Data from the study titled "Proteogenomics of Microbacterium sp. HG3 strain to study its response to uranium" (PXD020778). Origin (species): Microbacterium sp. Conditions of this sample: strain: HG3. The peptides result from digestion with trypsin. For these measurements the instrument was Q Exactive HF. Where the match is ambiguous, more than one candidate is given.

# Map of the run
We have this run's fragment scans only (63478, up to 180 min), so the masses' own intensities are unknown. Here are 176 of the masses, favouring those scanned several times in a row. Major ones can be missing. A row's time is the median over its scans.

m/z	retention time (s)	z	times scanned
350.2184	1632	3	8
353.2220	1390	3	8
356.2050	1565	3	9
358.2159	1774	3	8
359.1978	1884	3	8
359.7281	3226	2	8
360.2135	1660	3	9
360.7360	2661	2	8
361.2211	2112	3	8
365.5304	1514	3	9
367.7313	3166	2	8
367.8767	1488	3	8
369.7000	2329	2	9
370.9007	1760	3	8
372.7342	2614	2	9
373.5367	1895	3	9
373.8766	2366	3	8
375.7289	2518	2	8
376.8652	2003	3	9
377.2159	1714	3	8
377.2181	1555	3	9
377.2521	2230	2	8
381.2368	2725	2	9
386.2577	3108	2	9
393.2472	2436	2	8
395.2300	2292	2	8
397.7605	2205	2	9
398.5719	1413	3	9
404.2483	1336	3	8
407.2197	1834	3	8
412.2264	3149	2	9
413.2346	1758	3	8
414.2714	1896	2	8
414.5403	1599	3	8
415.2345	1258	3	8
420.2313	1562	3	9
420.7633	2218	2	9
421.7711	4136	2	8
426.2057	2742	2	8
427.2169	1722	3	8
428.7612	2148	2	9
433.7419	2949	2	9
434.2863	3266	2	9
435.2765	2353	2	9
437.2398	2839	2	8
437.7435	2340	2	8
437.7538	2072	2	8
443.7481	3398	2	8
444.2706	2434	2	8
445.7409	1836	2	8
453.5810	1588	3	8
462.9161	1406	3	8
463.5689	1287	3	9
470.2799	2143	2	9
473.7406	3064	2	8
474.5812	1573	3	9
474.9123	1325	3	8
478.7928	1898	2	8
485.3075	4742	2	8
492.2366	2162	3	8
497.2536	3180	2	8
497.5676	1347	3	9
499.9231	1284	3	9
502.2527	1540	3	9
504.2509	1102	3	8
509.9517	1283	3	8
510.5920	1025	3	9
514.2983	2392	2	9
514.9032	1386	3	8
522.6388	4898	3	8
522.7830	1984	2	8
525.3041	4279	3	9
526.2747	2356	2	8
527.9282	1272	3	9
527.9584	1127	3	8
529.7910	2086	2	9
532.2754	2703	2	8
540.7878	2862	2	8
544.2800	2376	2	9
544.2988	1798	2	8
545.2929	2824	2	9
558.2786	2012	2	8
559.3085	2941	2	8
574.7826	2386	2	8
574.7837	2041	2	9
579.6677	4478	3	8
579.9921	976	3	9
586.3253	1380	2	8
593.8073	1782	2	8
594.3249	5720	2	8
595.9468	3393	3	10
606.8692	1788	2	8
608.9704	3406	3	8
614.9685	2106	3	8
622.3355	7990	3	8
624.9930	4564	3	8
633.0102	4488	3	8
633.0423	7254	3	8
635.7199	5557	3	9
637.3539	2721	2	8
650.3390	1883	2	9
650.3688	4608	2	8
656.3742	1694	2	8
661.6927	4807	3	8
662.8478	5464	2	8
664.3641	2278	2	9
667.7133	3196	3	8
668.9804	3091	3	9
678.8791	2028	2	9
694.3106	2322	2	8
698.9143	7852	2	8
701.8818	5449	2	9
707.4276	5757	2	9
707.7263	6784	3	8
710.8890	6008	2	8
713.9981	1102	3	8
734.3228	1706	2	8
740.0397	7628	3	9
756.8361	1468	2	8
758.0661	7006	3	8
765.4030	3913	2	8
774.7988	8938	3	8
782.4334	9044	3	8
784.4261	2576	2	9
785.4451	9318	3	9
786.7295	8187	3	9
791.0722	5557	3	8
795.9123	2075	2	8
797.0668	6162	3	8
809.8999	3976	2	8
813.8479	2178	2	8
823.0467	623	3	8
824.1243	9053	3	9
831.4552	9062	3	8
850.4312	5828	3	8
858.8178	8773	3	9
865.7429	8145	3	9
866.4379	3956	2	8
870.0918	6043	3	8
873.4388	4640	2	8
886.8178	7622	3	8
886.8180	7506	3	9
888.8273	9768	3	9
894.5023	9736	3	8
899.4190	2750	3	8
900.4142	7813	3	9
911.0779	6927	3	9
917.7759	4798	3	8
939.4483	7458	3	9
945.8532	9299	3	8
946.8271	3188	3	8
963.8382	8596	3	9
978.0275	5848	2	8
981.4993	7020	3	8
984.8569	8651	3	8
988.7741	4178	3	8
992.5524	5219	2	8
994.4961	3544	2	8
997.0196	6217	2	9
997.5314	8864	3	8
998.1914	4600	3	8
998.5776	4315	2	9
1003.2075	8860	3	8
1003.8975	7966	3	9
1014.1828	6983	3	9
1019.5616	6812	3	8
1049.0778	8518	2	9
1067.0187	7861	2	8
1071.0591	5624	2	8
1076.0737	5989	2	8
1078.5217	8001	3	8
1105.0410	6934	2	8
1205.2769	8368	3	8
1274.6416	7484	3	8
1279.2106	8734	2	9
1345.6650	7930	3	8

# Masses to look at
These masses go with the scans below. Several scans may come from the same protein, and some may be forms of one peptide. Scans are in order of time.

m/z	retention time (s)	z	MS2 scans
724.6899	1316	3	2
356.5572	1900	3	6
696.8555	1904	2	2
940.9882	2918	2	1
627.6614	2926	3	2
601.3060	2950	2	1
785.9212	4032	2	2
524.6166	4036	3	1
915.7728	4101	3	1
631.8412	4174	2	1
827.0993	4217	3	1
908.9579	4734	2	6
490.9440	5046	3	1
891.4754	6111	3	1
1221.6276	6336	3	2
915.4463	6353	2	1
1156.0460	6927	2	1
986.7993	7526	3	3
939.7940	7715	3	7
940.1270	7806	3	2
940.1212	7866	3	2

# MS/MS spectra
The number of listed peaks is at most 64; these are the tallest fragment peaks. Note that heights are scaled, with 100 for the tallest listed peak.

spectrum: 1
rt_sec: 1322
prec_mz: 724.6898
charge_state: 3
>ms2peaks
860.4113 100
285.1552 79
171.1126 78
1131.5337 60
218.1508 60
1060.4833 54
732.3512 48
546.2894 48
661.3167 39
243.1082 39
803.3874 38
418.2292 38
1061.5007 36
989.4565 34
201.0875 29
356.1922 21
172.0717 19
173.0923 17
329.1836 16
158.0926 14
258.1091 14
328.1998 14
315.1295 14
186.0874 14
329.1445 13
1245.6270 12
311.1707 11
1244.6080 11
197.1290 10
Proposed peptide: IGNATDNNKLAAEGAADQAEAK (confident, 99%)
What each peak is: 158.0926 (internal NA-28); 171.1126 (b2); 172.0717 (internal GN); 173.0923 (internal AT); 186.0874 (internal NA); 201.0875 (internal AE); 218.1508 (y2); 243.1082 (internal GNA); 258.1091 (internal AEG); 285.1552 (b3); 315.1295 (internal ADQ); 328.1998 (a4); 329.1445 (internal QAE); 329.1836 (y3-18); 356.1922 (b4); 418.2292 (y4); 546.2894 (y5); 661.3167 (y6); 732.3512 (y7); 803.3874 (y8); 860.4113 (y9); 989.4565 (y10); 1060.4833 (y11); 1131.5337 (y12); 1244.6080 (y13)

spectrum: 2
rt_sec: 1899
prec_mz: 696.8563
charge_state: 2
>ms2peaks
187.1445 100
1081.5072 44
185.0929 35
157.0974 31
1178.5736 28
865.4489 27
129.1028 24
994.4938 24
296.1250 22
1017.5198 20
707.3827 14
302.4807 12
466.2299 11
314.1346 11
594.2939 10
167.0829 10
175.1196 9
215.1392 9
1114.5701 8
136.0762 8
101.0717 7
Proposed peptide: TIPSESALQTM[Oxidation]AK (confident, 99%)
What each peak is: 101.0717 (imm(Q)); 129.1028 (y1-18); 157.0974 (internal PS-28); 167.0829 (internal PS-18); 185.0929 (internal PS); 187.1445 (a2); 215.1392 (b2); 296.1250 (internal PSE-18); 314.1346 (internal PSE); 466.2299 (y4); 594.2939 (y5); 707.3827 (y6); 865.4489 (y8); 994.4938 (y9); 1017.5198 (y10-64); 1081.5072 (y10); 1114.5701 (y11-64); 1178.5736 (y11)

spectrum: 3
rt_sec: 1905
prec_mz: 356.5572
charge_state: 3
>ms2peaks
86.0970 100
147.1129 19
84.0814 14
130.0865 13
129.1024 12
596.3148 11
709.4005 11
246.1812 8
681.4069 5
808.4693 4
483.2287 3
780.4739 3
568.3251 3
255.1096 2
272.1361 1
Proposed peptide: IDRPNLLVK (confident, 99%)
What each peak is: 84.0814 (imm(K-17)); 86.0970 (imm(L/I)); 129.1024 (y1-18); 130.0865 (y1-17); 147.1129 (y1); 246.1812 (y2); 272.1361 (internal DR); 483.2287 (internal DRPN); 596.3148 (b5); 681.4069 (a6); 709.4005 (b6)

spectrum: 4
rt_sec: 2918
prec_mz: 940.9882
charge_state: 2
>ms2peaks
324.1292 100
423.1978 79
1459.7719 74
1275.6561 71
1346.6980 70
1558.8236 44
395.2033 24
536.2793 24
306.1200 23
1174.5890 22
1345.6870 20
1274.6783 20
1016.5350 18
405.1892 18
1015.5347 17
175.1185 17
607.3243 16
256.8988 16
Proposed peptide: EGHVIATGTPSELITAER (fairly confident, 90%)
What each peak is: 175.1185 (y1); 306.1200 (b3-18); 324.1292 (b3); 395.2033 (a4); 405.1892 (b4-18); 423.1978 (b4); 536.2793 (b5); 607.3243 (b6); 1015.5347 (y9); 1016.5350 (y9 isotope); 1274.6783 (y12); 1345.6870 (y13)

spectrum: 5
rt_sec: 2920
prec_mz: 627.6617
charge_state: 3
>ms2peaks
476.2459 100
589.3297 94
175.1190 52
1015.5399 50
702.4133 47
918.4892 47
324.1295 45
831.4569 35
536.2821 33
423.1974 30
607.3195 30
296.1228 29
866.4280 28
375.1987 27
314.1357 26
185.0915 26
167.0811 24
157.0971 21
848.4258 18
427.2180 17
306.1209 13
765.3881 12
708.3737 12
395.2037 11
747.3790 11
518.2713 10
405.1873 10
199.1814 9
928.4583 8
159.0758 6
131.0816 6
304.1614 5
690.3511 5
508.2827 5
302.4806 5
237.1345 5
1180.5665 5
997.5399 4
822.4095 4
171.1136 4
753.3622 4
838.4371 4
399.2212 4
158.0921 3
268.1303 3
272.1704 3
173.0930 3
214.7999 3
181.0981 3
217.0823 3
Same neutral mass as scan 4, at another charge and at about the same time. Recurring here: that scan's b3, b4, b5, b6, y1 and y9.
Proposed peptide: EGHVIATGTPSELITAER (confident, 99%)
What each peak is: 157.0971 (internal PS-28); 158.0921 (y1-17); 159.0758 (a2); 167.0811 (internal PS-18); 173.0930 (internal AT); 175.1190 (y1); 185.0915 (internal PS); 217.0823 (internal SE); 237.1345 (internal HV); 296.1228 (internal PSE-18); 304.1614 (y2); 306.1209 (b3-18); 314.1357 (internal PSE); 324.1295 (b3); 375.1987 (y3); 395.2037 (a4); 405.1873 (b4-18); 423.1974 (b4); 427.2180 (internal PSEL); 476.2459 (y4); 518.2713 (b5-18); 536.2821 (b5); 589.3297 (y5); 607.3195 (b6); 690.3511 (b7-18); 702.4133 (y6); 708.3737 (b7); 747.3790 (b8-18); 765.3881 (b8); 831.4569 (y7); 838.4371 (a9); 848.4258 (b9-18); 866.4280 (b9); 918.4892 (y8); 997.5399 (y9-18); 1015.5399 (y9)

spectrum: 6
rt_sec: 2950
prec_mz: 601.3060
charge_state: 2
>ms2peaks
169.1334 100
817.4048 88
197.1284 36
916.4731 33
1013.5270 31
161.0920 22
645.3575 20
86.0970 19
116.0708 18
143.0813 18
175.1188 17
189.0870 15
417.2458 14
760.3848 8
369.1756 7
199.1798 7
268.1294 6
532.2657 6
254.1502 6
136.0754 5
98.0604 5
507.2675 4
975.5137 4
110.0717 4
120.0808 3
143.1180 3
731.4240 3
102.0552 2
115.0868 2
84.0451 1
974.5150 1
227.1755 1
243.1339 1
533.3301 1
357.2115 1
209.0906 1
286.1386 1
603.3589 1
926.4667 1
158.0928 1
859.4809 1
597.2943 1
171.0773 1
Proposed peptide: STPVGDLDLER (confident, 99%)
What each peak is: 84.0451 (imm(E-18)); 86.0970 (imm(L/I)); 102.0552 (imm(E)); 158.0928 (y1-17); 161.0920 (a2); 169.1334 (internal PV-28); 171.0773 (b2-18); 175.1188 (y1); 189.0870 (b2); 197.1284 (internal PV); 243.1339 (internal LE); 254.1502 (internal PVG); 268.1294 (b3-18); 286.1386 (b3); 369.1756 (internal PVGD); 417.2458 (y3); 507.2675 (y9^2+); 645.3575 (y5); 760.3848 (y6); 817.4048 (y7); 916.4731 (y8); 1013.5270 (y9)

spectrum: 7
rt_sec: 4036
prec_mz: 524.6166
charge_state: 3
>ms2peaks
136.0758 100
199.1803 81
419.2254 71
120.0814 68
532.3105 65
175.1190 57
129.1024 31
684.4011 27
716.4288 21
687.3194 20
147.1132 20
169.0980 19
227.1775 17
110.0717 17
Proposed peptide: IIEDDTPAALIGGTGK selected as M+1 (fairly confident, 90%)
What each peak is: 129.1024 (y1-18); 147.1132 (y1); 169.0980 (internal PA); 199.1803 (a2); 227.1775 (b2); 419.2254 (y5); 532.3105 (y6); 687.3194 (b6); 716.4288 (y8)

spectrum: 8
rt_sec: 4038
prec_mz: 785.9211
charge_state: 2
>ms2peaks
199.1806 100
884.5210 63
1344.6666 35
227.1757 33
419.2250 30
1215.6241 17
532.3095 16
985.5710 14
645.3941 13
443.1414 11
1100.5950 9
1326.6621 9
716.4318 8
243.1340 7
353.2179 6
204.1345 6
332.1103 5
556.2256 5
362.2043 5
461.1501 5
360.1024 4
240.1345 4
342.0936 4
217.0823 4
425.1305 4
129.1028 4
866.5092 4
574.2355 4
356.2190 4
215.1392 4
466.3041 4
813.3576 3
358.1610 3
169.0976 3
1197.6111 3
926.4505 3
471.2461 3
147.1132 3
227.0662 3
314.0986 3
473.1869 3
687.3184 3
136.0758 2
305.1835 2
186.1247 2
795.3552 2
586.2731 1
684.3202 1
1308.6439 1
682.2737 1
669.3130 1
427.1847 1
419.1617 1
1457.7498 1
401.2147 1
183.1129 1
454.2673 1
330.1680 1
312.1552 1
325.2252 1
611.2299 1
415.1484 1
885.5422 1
Proposed peptide: IIEDDTPAALIGGTGK (confident, 99%)
What each peak is: 129.1028 (y1-18); 147.1132 (y1); 169.0976 (internal PA); 186.1247 (y2-18); 199.1806 (a2); 204.1345 (y2); 215.1392 (internal IE-28); 217.0823 (internal DT); 227.1757 (b2); 240.1345 (internal PAA); 243.1340 (internal IE); 305.1835 (y3); 314.0986 (internal DDT-18); 332.1103 (internal DDT); 342.0936 (internal EDD-18); 353.2179 (internal PAAL); 356.2190 (b3); 358.1610 (internal IED); 360.1024 (internal EDD); 362.2043 (y4); 401.2147 (y5-18); 419.2250 (y5); 461.1501 (internal EDDT); 466.3041 (internal PAALI); 471.2461 (b4); 473.1869 (internal IEDD); 532.3095 (y6); 586.2731 (b5); 645.3941 (y7); 669.3130 (b6-18); 687.3184 (b6); 716.4318 (y8); 866.5092 (y10-18); 884.5210 (y10); 926.4505 (b9); 985.5710 (y11); 1100.5950 (y12); 1197.6111 (y13-18); 1215.6241 (y13); 1326.6621 (y14-18); 1344.6666 (y14); 1457.7498 (y15)

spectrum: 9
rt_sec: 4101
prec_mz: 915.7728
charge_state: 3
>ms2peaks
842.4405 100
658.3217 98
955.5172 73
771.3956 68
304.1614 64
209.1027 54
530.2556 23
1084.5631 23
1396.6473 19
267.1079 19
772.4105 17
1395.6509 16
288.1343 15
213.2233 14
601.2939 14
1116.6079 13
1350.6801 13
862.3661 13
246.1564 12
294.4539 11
Proposed peptide: WTDLDGWHRLDEHEIALGAPEER (fairly confident, 90%)
What each peak is: 267.1079 (internal EH); 288.1343 (b2); 304.1614 (y2); 530.2556 (y4); 601.2939 (y5); 658.3217 (y6); 771.3956 (y7); 842.4405 (y8); 955.5172 (y9); 1084.5631 (y10); 1350.6801 (y12); 1395.6509 (b11); 1396.6473 (b11 isotope)

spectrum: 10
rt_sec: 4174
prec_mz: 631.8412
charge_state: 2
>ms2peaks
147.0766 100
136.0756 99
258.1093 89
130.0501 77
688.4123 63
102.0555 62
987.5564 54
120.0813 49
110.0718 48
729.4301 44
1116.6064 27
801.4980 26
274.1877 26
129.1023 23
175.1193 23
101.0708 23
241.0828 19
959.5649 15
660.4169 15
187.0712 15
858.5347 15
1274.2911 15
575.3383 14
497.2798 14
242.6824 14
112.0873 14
Proposed peptide: FRVTAILGEEQ (confident, 99%)
Source protein: Asp-tRNA(Asn)/Glu-tRNA(Gln) amidotransferase subunit GatC (gatC, A0ACD4B1B5, Microbacterium maritypicum)
What each peak is: 101.0708 (imm(Q)); 102.0555 (imm(E)); 112.0873 (imm(R-17)); 120.0813 (imm(F)); 130.0501 (y1-17); 147.0766 (y1); 187.0712 (internal GE); 258.1093 (y2-18); 575.3383 (b5); 660.4169 (a6); 688.4123 (b6); 801.4980 (b7); 858.5347 (b8); 959.5649 (a9); 987.5564 (b9); 1116.6064 (b10)

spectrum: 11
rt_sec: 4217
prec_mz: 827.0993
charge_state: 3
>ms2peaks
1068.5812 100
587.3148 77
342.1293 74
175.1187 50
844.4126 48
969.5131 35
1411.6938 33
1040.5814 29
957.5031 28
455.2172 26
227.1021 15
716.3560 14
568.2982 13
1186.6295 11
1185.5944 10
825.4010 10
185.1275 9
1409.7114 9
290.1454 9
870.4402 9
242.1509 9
Proposed peptide: IANAADRGTVVPEDLLQEPSIDR (confident, 99%)
What each peak is: 175.1187 (y1); 185.1275 (b2); 227.1021 (internal PE); 242.1509 (internal LQ); 290.1454 (y2); 342.1293 (internal PED); 568.2982 (internal PEDLL); 587.3148 (y5); 716.3560 (y6); 844.4126 (y7); 870.4402 (b9); 957.5031 (y8); 969.5131 (b10); 1040.5814 (a11); 1068.5812 (b11); 1185.5944 (y10); 1409.7114 (b14); 1411.6938 (y12)

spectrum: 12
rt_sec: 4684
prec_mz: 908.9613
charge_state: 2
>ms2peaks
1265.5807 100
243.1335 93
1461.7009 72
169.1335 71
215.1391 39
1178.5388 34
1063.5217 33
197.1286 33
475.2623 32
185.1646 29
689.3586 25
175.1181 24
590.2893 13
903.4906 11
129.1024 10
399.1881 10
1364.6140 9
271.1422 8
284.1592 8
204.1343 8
Proposed peptide: LELPVSDC[Carbamidomethyl]TIVDAAGTR (confident, 99%)
What each peak is: 169.1335 (internal PV-28); 175.1181 (y1); 197.1286 (internal PV); 215.1391 (a2); 243.1335 (b2); 284.1592 (internal PVS); 399.1881 (internal PVSD); 475.2623 (y5); 590.2893 (y6); 689.3586 (y7); 903.4906 (y9); 1063.5217 (y10); 1178.5388 (y11); 1265.5807 (y12); 1461.7009 (y14)

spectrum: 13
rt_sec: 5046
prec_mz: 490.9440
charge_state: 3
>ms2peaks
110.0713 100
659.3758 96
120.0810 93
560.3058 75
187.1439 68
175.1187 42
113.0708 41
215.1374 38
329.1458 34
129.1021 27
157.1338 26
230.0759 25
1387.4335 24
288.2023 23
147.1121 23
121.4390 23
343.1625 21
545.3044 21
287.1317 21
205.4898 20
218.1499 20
Proposed peptide: LTGQLDAIVDNIAK (fairly confident, 90%)
Source protein: a variant or close relative of Asp-tRNA(Asn)/Glu-tRNA(Gln) amidotransferase subunit GatC (gatC, A0ACD4B1B5, Microbacterium maritypicum)
What each peak is: 129.1021 (y1-18); 147.1121 (y1); 187.1439 (a2); 215.1374 (b2); 218.1499 (y2); 329.1458 (internal VDN); 343.1625 (internal DNI); 560.3058 (y5); 659.3758 (y6)

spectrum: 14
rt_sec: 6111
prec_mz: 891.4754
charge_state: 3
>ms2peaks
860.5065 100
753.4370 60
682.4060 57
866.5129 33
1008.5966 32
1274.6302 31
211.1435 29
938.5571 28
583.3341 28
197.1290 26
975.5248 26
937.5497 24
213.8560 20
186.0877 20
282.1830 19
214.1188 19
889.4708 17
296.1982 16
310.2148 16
Proposed peptide: QVESFEARLDVPALAADPVSAAFIR (tentative, 60%)
What each peak is: 282.1830 (internal PAL); 860.5065 (y8); 975.5248 (y9); 1274.6302 (b11)

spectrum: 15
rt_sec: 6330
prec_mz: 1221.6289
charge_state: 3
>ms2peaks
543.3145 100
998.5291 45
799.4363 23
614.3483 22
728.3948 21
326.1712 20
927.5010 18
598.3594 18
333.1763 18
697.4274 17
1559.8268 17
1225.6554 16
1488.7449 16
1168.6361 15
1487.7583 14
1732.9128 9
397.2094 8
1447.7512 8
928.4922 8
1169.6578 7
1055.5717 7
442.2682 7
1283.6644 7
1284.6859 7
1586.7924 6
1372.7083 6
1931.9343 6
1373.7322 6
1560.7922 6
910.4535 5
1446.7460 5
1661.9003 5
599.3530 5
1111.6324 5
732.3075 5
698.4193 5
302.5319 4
Proposed peptide: KVVDGVVTEQIDYLTASEEVDFNIAQANAPLDAK (fairly confident, 90%)
What each peak is: 326.1712 (internal PLD); 333.1763 (y3); 397.2094 (internal APLD); 442.2682 (b4); 543.3145 (y5); 598.3594 (b6); 614.3483 (y6); 697.4274 (b7); 728.3948 (y7); 799.4363 (y8); 910.4535 (y9-17); 927.5010 (b9); 998.5291 (y10); 1055.5717 (b10); 1111.6324 (y11); 1168.6361 (b11); 1225.6554 (y12); 1283.6644 (b12); 1372.7083 (y13); 1446.7460 (b13); 1447.7512 (b13 isotope); 1487.7583 (y14); 1559.8268 (b14); 1560.7922 (b29^2+); 1586.7924 (y15); 1931.9343 (y18)

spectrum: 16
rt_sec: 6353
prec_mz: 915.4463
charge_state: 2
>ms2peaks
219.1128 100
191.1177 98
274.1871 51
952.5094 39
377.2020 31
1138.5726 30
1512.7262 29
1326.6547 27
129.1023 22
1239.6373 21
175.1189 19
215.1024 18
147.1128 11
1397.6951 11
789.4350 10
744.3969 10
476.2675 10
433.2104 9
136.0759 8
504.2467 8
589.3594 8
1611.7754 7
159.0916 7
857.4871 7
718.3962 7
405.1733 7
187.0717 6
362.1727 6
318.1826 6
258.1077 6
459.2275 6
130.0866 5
Proposed peptide: AFVDASTWYAELVTEK (fairly confident, 90%)
Source protein: Sugar ABC transporter substrate-binding protein (PWF71_09375, A0AAJ5V9Q9, Microbacterium maritypicum)
What each peak is: 129.1023 (y1-18); 130.0866 (y1-17); 136.0759 (imm(Y)); 147.1128 (y1); 159.0916 (imm(W)); 187.0717 (internal DA); 191.1177 (a2); 215.1024 (internal VD); 219.1128 (b2); 318.1826 (b3); 362.1727 (internal FVD); 377.2020 (y3); 433.2104 (b4); 476.2675 (y4); 504.2467 (b5); 589.3594 (y5); 718.3962 (y6); 789.4350 (y7); 952.5094 (y8); 1138.5726 (y9); 1239.6373 (y10); 1326.6547 (y11); 1397.6951 (y12); 1512.7262 (y13); 1611.7754 (y14)

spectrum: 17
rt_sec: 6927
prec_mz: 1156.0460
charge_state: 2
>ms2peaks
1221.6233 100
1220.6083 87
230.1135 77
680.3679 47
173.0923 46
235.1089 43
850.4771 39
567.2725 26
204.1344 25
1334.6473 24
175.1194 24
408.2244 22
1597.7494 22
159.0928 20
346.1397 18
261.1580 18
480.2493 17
Proposed peptide: TAGIDWADFNPSADGILSFEGK (fairly confident, 90%)
Source protein: Sugar ABC transporter substrate-binding protein (PWF71_09375, A0AAJ5V9Q9, Microbacterium maritypicum)
What each peak is: 159.0928 (imm(W)); 173.0923 (b2); 204.1344 (y2); 230.1135 (b3); 235.1089 (internal SF); 480.2493 (y4); 567.2725 (y5); 680.3679 (y6); 850.4771 (y8); 1220.6083 (y12); 1334.6473 (y13)

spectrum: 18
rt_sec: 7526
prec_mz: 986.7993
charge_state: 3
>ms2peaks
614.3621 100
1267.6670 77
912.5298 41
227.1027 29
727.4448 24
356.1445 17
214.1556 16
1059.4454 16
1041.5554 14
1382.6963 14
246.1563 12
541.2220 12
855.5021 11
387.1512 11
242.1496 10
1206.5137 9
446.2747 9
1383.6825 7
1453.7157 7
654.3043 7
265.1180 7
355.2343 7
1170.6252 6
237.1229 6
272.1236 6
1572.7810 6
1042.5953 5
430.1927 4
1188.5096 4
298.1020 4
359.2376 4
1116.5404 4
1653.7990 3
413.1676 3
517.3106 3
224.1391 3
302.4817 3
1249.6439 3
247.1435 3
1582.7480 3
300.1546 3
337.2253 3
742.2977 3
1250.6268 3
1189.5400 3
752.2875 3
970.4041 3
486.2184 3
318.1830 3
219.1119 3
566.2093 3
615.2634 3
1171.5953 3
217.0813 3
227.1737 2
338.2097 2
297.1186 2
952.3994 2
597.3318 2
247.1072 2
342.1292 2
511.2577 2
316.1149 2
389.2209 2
Proposed peptide: YTADDGFFAAFVAEADPEEGQLPASLAR (confident, 99%)
What each peak is: 214.1556 (internal QL-28); 219.1119 (internal FA); 227.1027 (internal PE); 237.1229 (a2); 242.1496 (internal QL); 246.1563 (y2); 247.1072 (b2-18); 247.1435 (internal FV); 265.1180 (b2); 272.1236 (internal AEA); 298.1020 (internal EAD-18); 300.1546 (internal VAE); 316.1149 (internal EAD); 318.1830 (internal AFV); 342.1292 (internal DPE); 356.1445 (internal PEE); 359.2376 (y3); 387.1512 (internal AEAD); 389.2209 (internal AAFV); 413.1676 (internal EADP); 446.2747 (y4); 517.3106 (y5); 541.2220 (internal PEEGQ); 566.2093 (b5); 597.3318 (y6-17); 614.3621 (y6); 727.4448 (y7); 752.2875 (b7-18); 855.5021 (y8); 912.5298 (y9); 970.4041 (b9-18); 1041.5554 (y10); 1059.4454 (b10); 1170.6252 (y11); 1188.5096 (b11-18); 1206.5137 (b11); 1249.6439 (y12-18); 1250.6268 (y12-17); 1267.6670 (y12); 1382.6963 (y13); 1453.7157 (y14); 1582.7480 (y15); 1653.7990 (y16)

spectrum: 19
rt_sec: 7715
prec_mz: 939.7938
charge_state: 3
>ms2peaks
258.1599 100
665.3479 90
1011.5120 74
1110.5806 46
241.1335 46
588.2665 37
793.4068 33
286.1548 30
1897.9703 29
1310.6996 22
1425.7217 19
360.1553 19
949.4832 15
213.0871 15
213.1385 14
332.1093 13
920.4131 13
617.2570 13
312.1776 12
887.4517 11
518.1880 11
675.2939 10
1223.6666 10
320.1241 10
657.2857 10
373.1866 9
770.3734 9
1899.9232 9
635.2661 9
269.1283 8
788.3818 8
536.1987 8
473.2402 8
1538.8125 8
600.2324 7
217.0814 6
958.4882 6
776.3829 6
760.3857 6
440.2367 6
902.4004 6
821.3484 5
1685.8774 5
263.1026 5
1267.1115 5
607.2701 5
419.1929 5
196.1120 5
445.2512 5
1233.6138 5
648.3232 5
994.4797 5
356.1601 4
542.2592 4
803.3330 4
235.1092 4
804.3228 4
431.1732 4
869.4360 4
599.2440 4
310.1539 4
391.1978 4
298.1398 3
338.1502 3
Proposed peptide: WVSEDFGVPDFLDSLVAFQPQQHR (confident, 99%)
What each peak is: 213.0871 (internal PD); 217.0814 (internal SE); 235.1092 (internal DF-28); 258.1599 (a2); 263.1026 (internal DF); 286.1548 (b2); 312.1776 (y2); 320.1241 (internal DFG); 332.1093 (internal SED); 360.1553 (internal PDF); 373.1866 (b3); 419.1929 (internal DFGV); 440.2367 (y3); 473.2402 (internal PDFL); 588.2665 (internal PDFLD); 599.2440 (b5-18); 617.2570 (b5); 648.3232 (y5-17); 665.3479 (y5); 675.2939 (internal PDFLDS); 776.3829 (y6-17); 793.4068 (y6); 803.3330 (b7-18); 821.3484 (b7); 902.4004 (b8-18); 920.4131 (b8); 949.4832 (y16^2+); 994.4797 (y8-17); 1011.5120 (y8); 1110.5806 (y9); 1223.6666 (y10); 1310.6996 (y11); 1425.7217 (y12); 1538.8125 (y13); 1685.8774 (y14); 1897.9703 (y16)

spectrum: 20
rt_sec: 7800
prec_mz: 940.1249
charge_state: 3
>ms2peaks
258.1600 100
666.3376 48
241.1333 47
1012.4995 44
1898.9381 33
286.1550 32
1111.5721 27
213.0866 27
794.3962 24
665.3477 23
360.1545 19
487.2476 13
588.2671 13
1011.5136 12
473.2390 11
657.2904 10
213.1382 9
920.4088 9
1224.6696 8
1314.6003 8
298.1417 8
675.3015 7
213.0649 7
Proposed peptide: WVSEDFGVPDFLDSLVAFQPQ[Deamidated]QHR (doubtful, 35%); or WVSEDFGVPDFLDSLVAFQPQQ[Deamidated]HR (doubtful, 35%); or WVSEDFGVPDFLDSLVAFQ[Deamidated]PQQHR (doubtful, 15%)
Too few site-determining ions to place the modification firmly.
What each peak is, assuming the first: 213.0866 (internal PD); 258.1600 (a2); 286.1550 (b2); 360.1545 (internal PDF); 473.2390 (internal PDFL); 588.2671 (internal PDFLD); 666.3376 (y5); 675.3015 (internal PDFLDS); 794.3962 (y6); 920.4088 (b8); 1012.4995 (y8); 1111.5721 (y9); 1224.6696 (y10); 1898.9381 (y16)

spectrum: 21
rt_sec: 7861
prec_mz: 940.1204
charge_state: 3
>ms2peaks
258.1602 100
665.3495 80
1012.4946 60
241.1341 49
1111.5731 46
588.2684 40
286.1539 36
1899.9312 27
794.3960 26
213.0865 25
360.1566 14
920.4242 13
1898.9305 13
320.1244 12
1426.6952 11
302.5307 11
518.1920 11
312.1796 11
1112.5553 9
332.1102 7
Against scan 19, the neutral mass is about 0.98 Da heavier. The peaks in common include scan 19's b2, b8, y2 and y5. Shifted by that mass: that scan's y6 to 794.3960, y8 to 1012.4946, y9 to 1111.5731, y12 to 1426.6952, y16 to 1898.9305.
Proposed peptide: WVSEDFGVPDFLDSLVAFQ[Deamidated]PQQHR (fairly confident, 90%)
What each peak is: 213.0865 (internal PD); 258.1602 (a2); 286.1539 (b2); 312.1796 (y2); 320.1244 (internal DFG); 332.1102 (internal SED); 360.1566 (internal PDF); 588.2684 (internal PDFLD); 665.3495 (y5); 794.3960 (y6); 920.4242 (b8); 1012.4946 (y8); 1111.5731 (y9); 1426.6952 (y12); 1898.9305 (y16); 1899.9312 (y16 isotope)

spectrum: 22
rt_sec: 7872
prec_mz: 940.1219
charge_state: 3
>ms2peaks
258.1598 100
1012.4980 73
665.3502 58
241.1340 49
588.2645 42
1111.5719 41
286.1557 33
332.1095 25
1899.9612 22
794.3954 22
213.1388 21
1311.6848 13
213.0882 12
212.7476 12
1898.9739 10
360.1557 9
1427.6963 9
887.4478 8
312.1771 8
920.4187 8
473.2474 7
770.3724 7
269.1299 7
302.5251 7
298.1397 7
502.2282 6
The same precursor as scan 21 and at about the same time. The peaks in common include scan 21's b2, b8, y2, y5, y6, y8 and y9.
Proposed peptide: WVSEDFGVPDFLDSLVAFQ[Deamidated]PQQHR (fairly confident, 90%)
What each peak is: 213.0882 (internal PD); 258.1598 (a2); 286.1557 (b2); 312.1771 (y2); 332.1095 (internal SED); 360.1557 (internal PDF); 502.2282 (b4); 588.2645 (internal PDFLD); 665.3502 (y5); 794.3954 (y6); 920.4187 (b8); 1012.4980 (y8); 1111.5719 (y9); 1311.6848 (y11)

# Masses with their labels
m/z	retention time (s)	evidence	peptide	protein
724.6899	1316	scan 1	IGNATDNNKLAAEGAADQAEAK	-
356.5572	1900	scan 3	IDRPNLLVK	-
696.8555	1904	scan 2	TIPSESALQTM[Oxidation]AK	-
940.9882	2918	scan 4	EGHVIATGTPSELITAER	-
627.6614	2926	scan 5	EGHVIATGTPSELITAER	-
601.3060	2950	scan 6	STPVGDLDLER	-
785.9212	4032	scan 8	IIEDDTPAALIGGTGK	-
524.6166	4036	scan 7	IIEDDTPAALIGGTGK selected as M+1	-
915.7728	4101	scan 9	WTDLDGWHRLDEHEIALGAPEER	-
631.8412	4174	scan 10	FRVTAILGEEQ	gatC
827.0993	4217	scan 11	IANAADRGTVVPEDLLQEPSIDR	-
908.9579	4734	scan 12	LELPVSDC[Carbamidomethyl]TIVDAAGTR	-
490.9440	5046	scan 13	LTGQLDAIVDNIAK	a variant or close relative of gatC
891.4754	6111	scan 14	QVESFEARLDVPALAADPVSAAFIR (uncertain)	-
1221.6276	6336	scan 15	KVVDGVVTEQIDYLTASEEVDFNIAQANAPLDAK	-
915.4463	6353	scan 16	AFVDASTWYAELVTEK	Sugar ABC transporter substrate-binding protein (A0AAJ5V9Q9)
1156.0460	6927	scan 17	TAGIDWADFNPSADGILSFEGK	Sugar ABC transporter substrate-binding protein (A0AAJ5V9Q9)
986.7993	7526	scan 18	YTADDGFFAAFVAEADPEEGQLPASLAR	-
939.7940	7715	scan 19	WVSEDFGVPDFLDSLVAFQPQQHR	-
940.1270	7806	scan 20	WVSEDFGVPDFLDSLVAFQPQ[Deamidated]QHR (site uncertain)	-
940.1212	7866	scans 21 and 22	WVSEDFGVPDFLDSLVAFQ[Deamidated]PQQHR	-

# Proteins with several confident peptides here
- Scans 10 and 13: 2 peptides of Asp-tRNA(Asn)/Glu-tRNA(Gln) amidotransferase subunit GatC (gatC, A0ACD4B1B5, Microbacterium maritypicum) or of its close relatives.
- Scans 16 and 17: 2 peptides of Sugar ABC transporter substrate-binding protein (PWF71_09375, A0AAJ5V9Q9, Microbacterium maritypicum). These scans cover residues 119-140 and 226-241 of its 419 residues.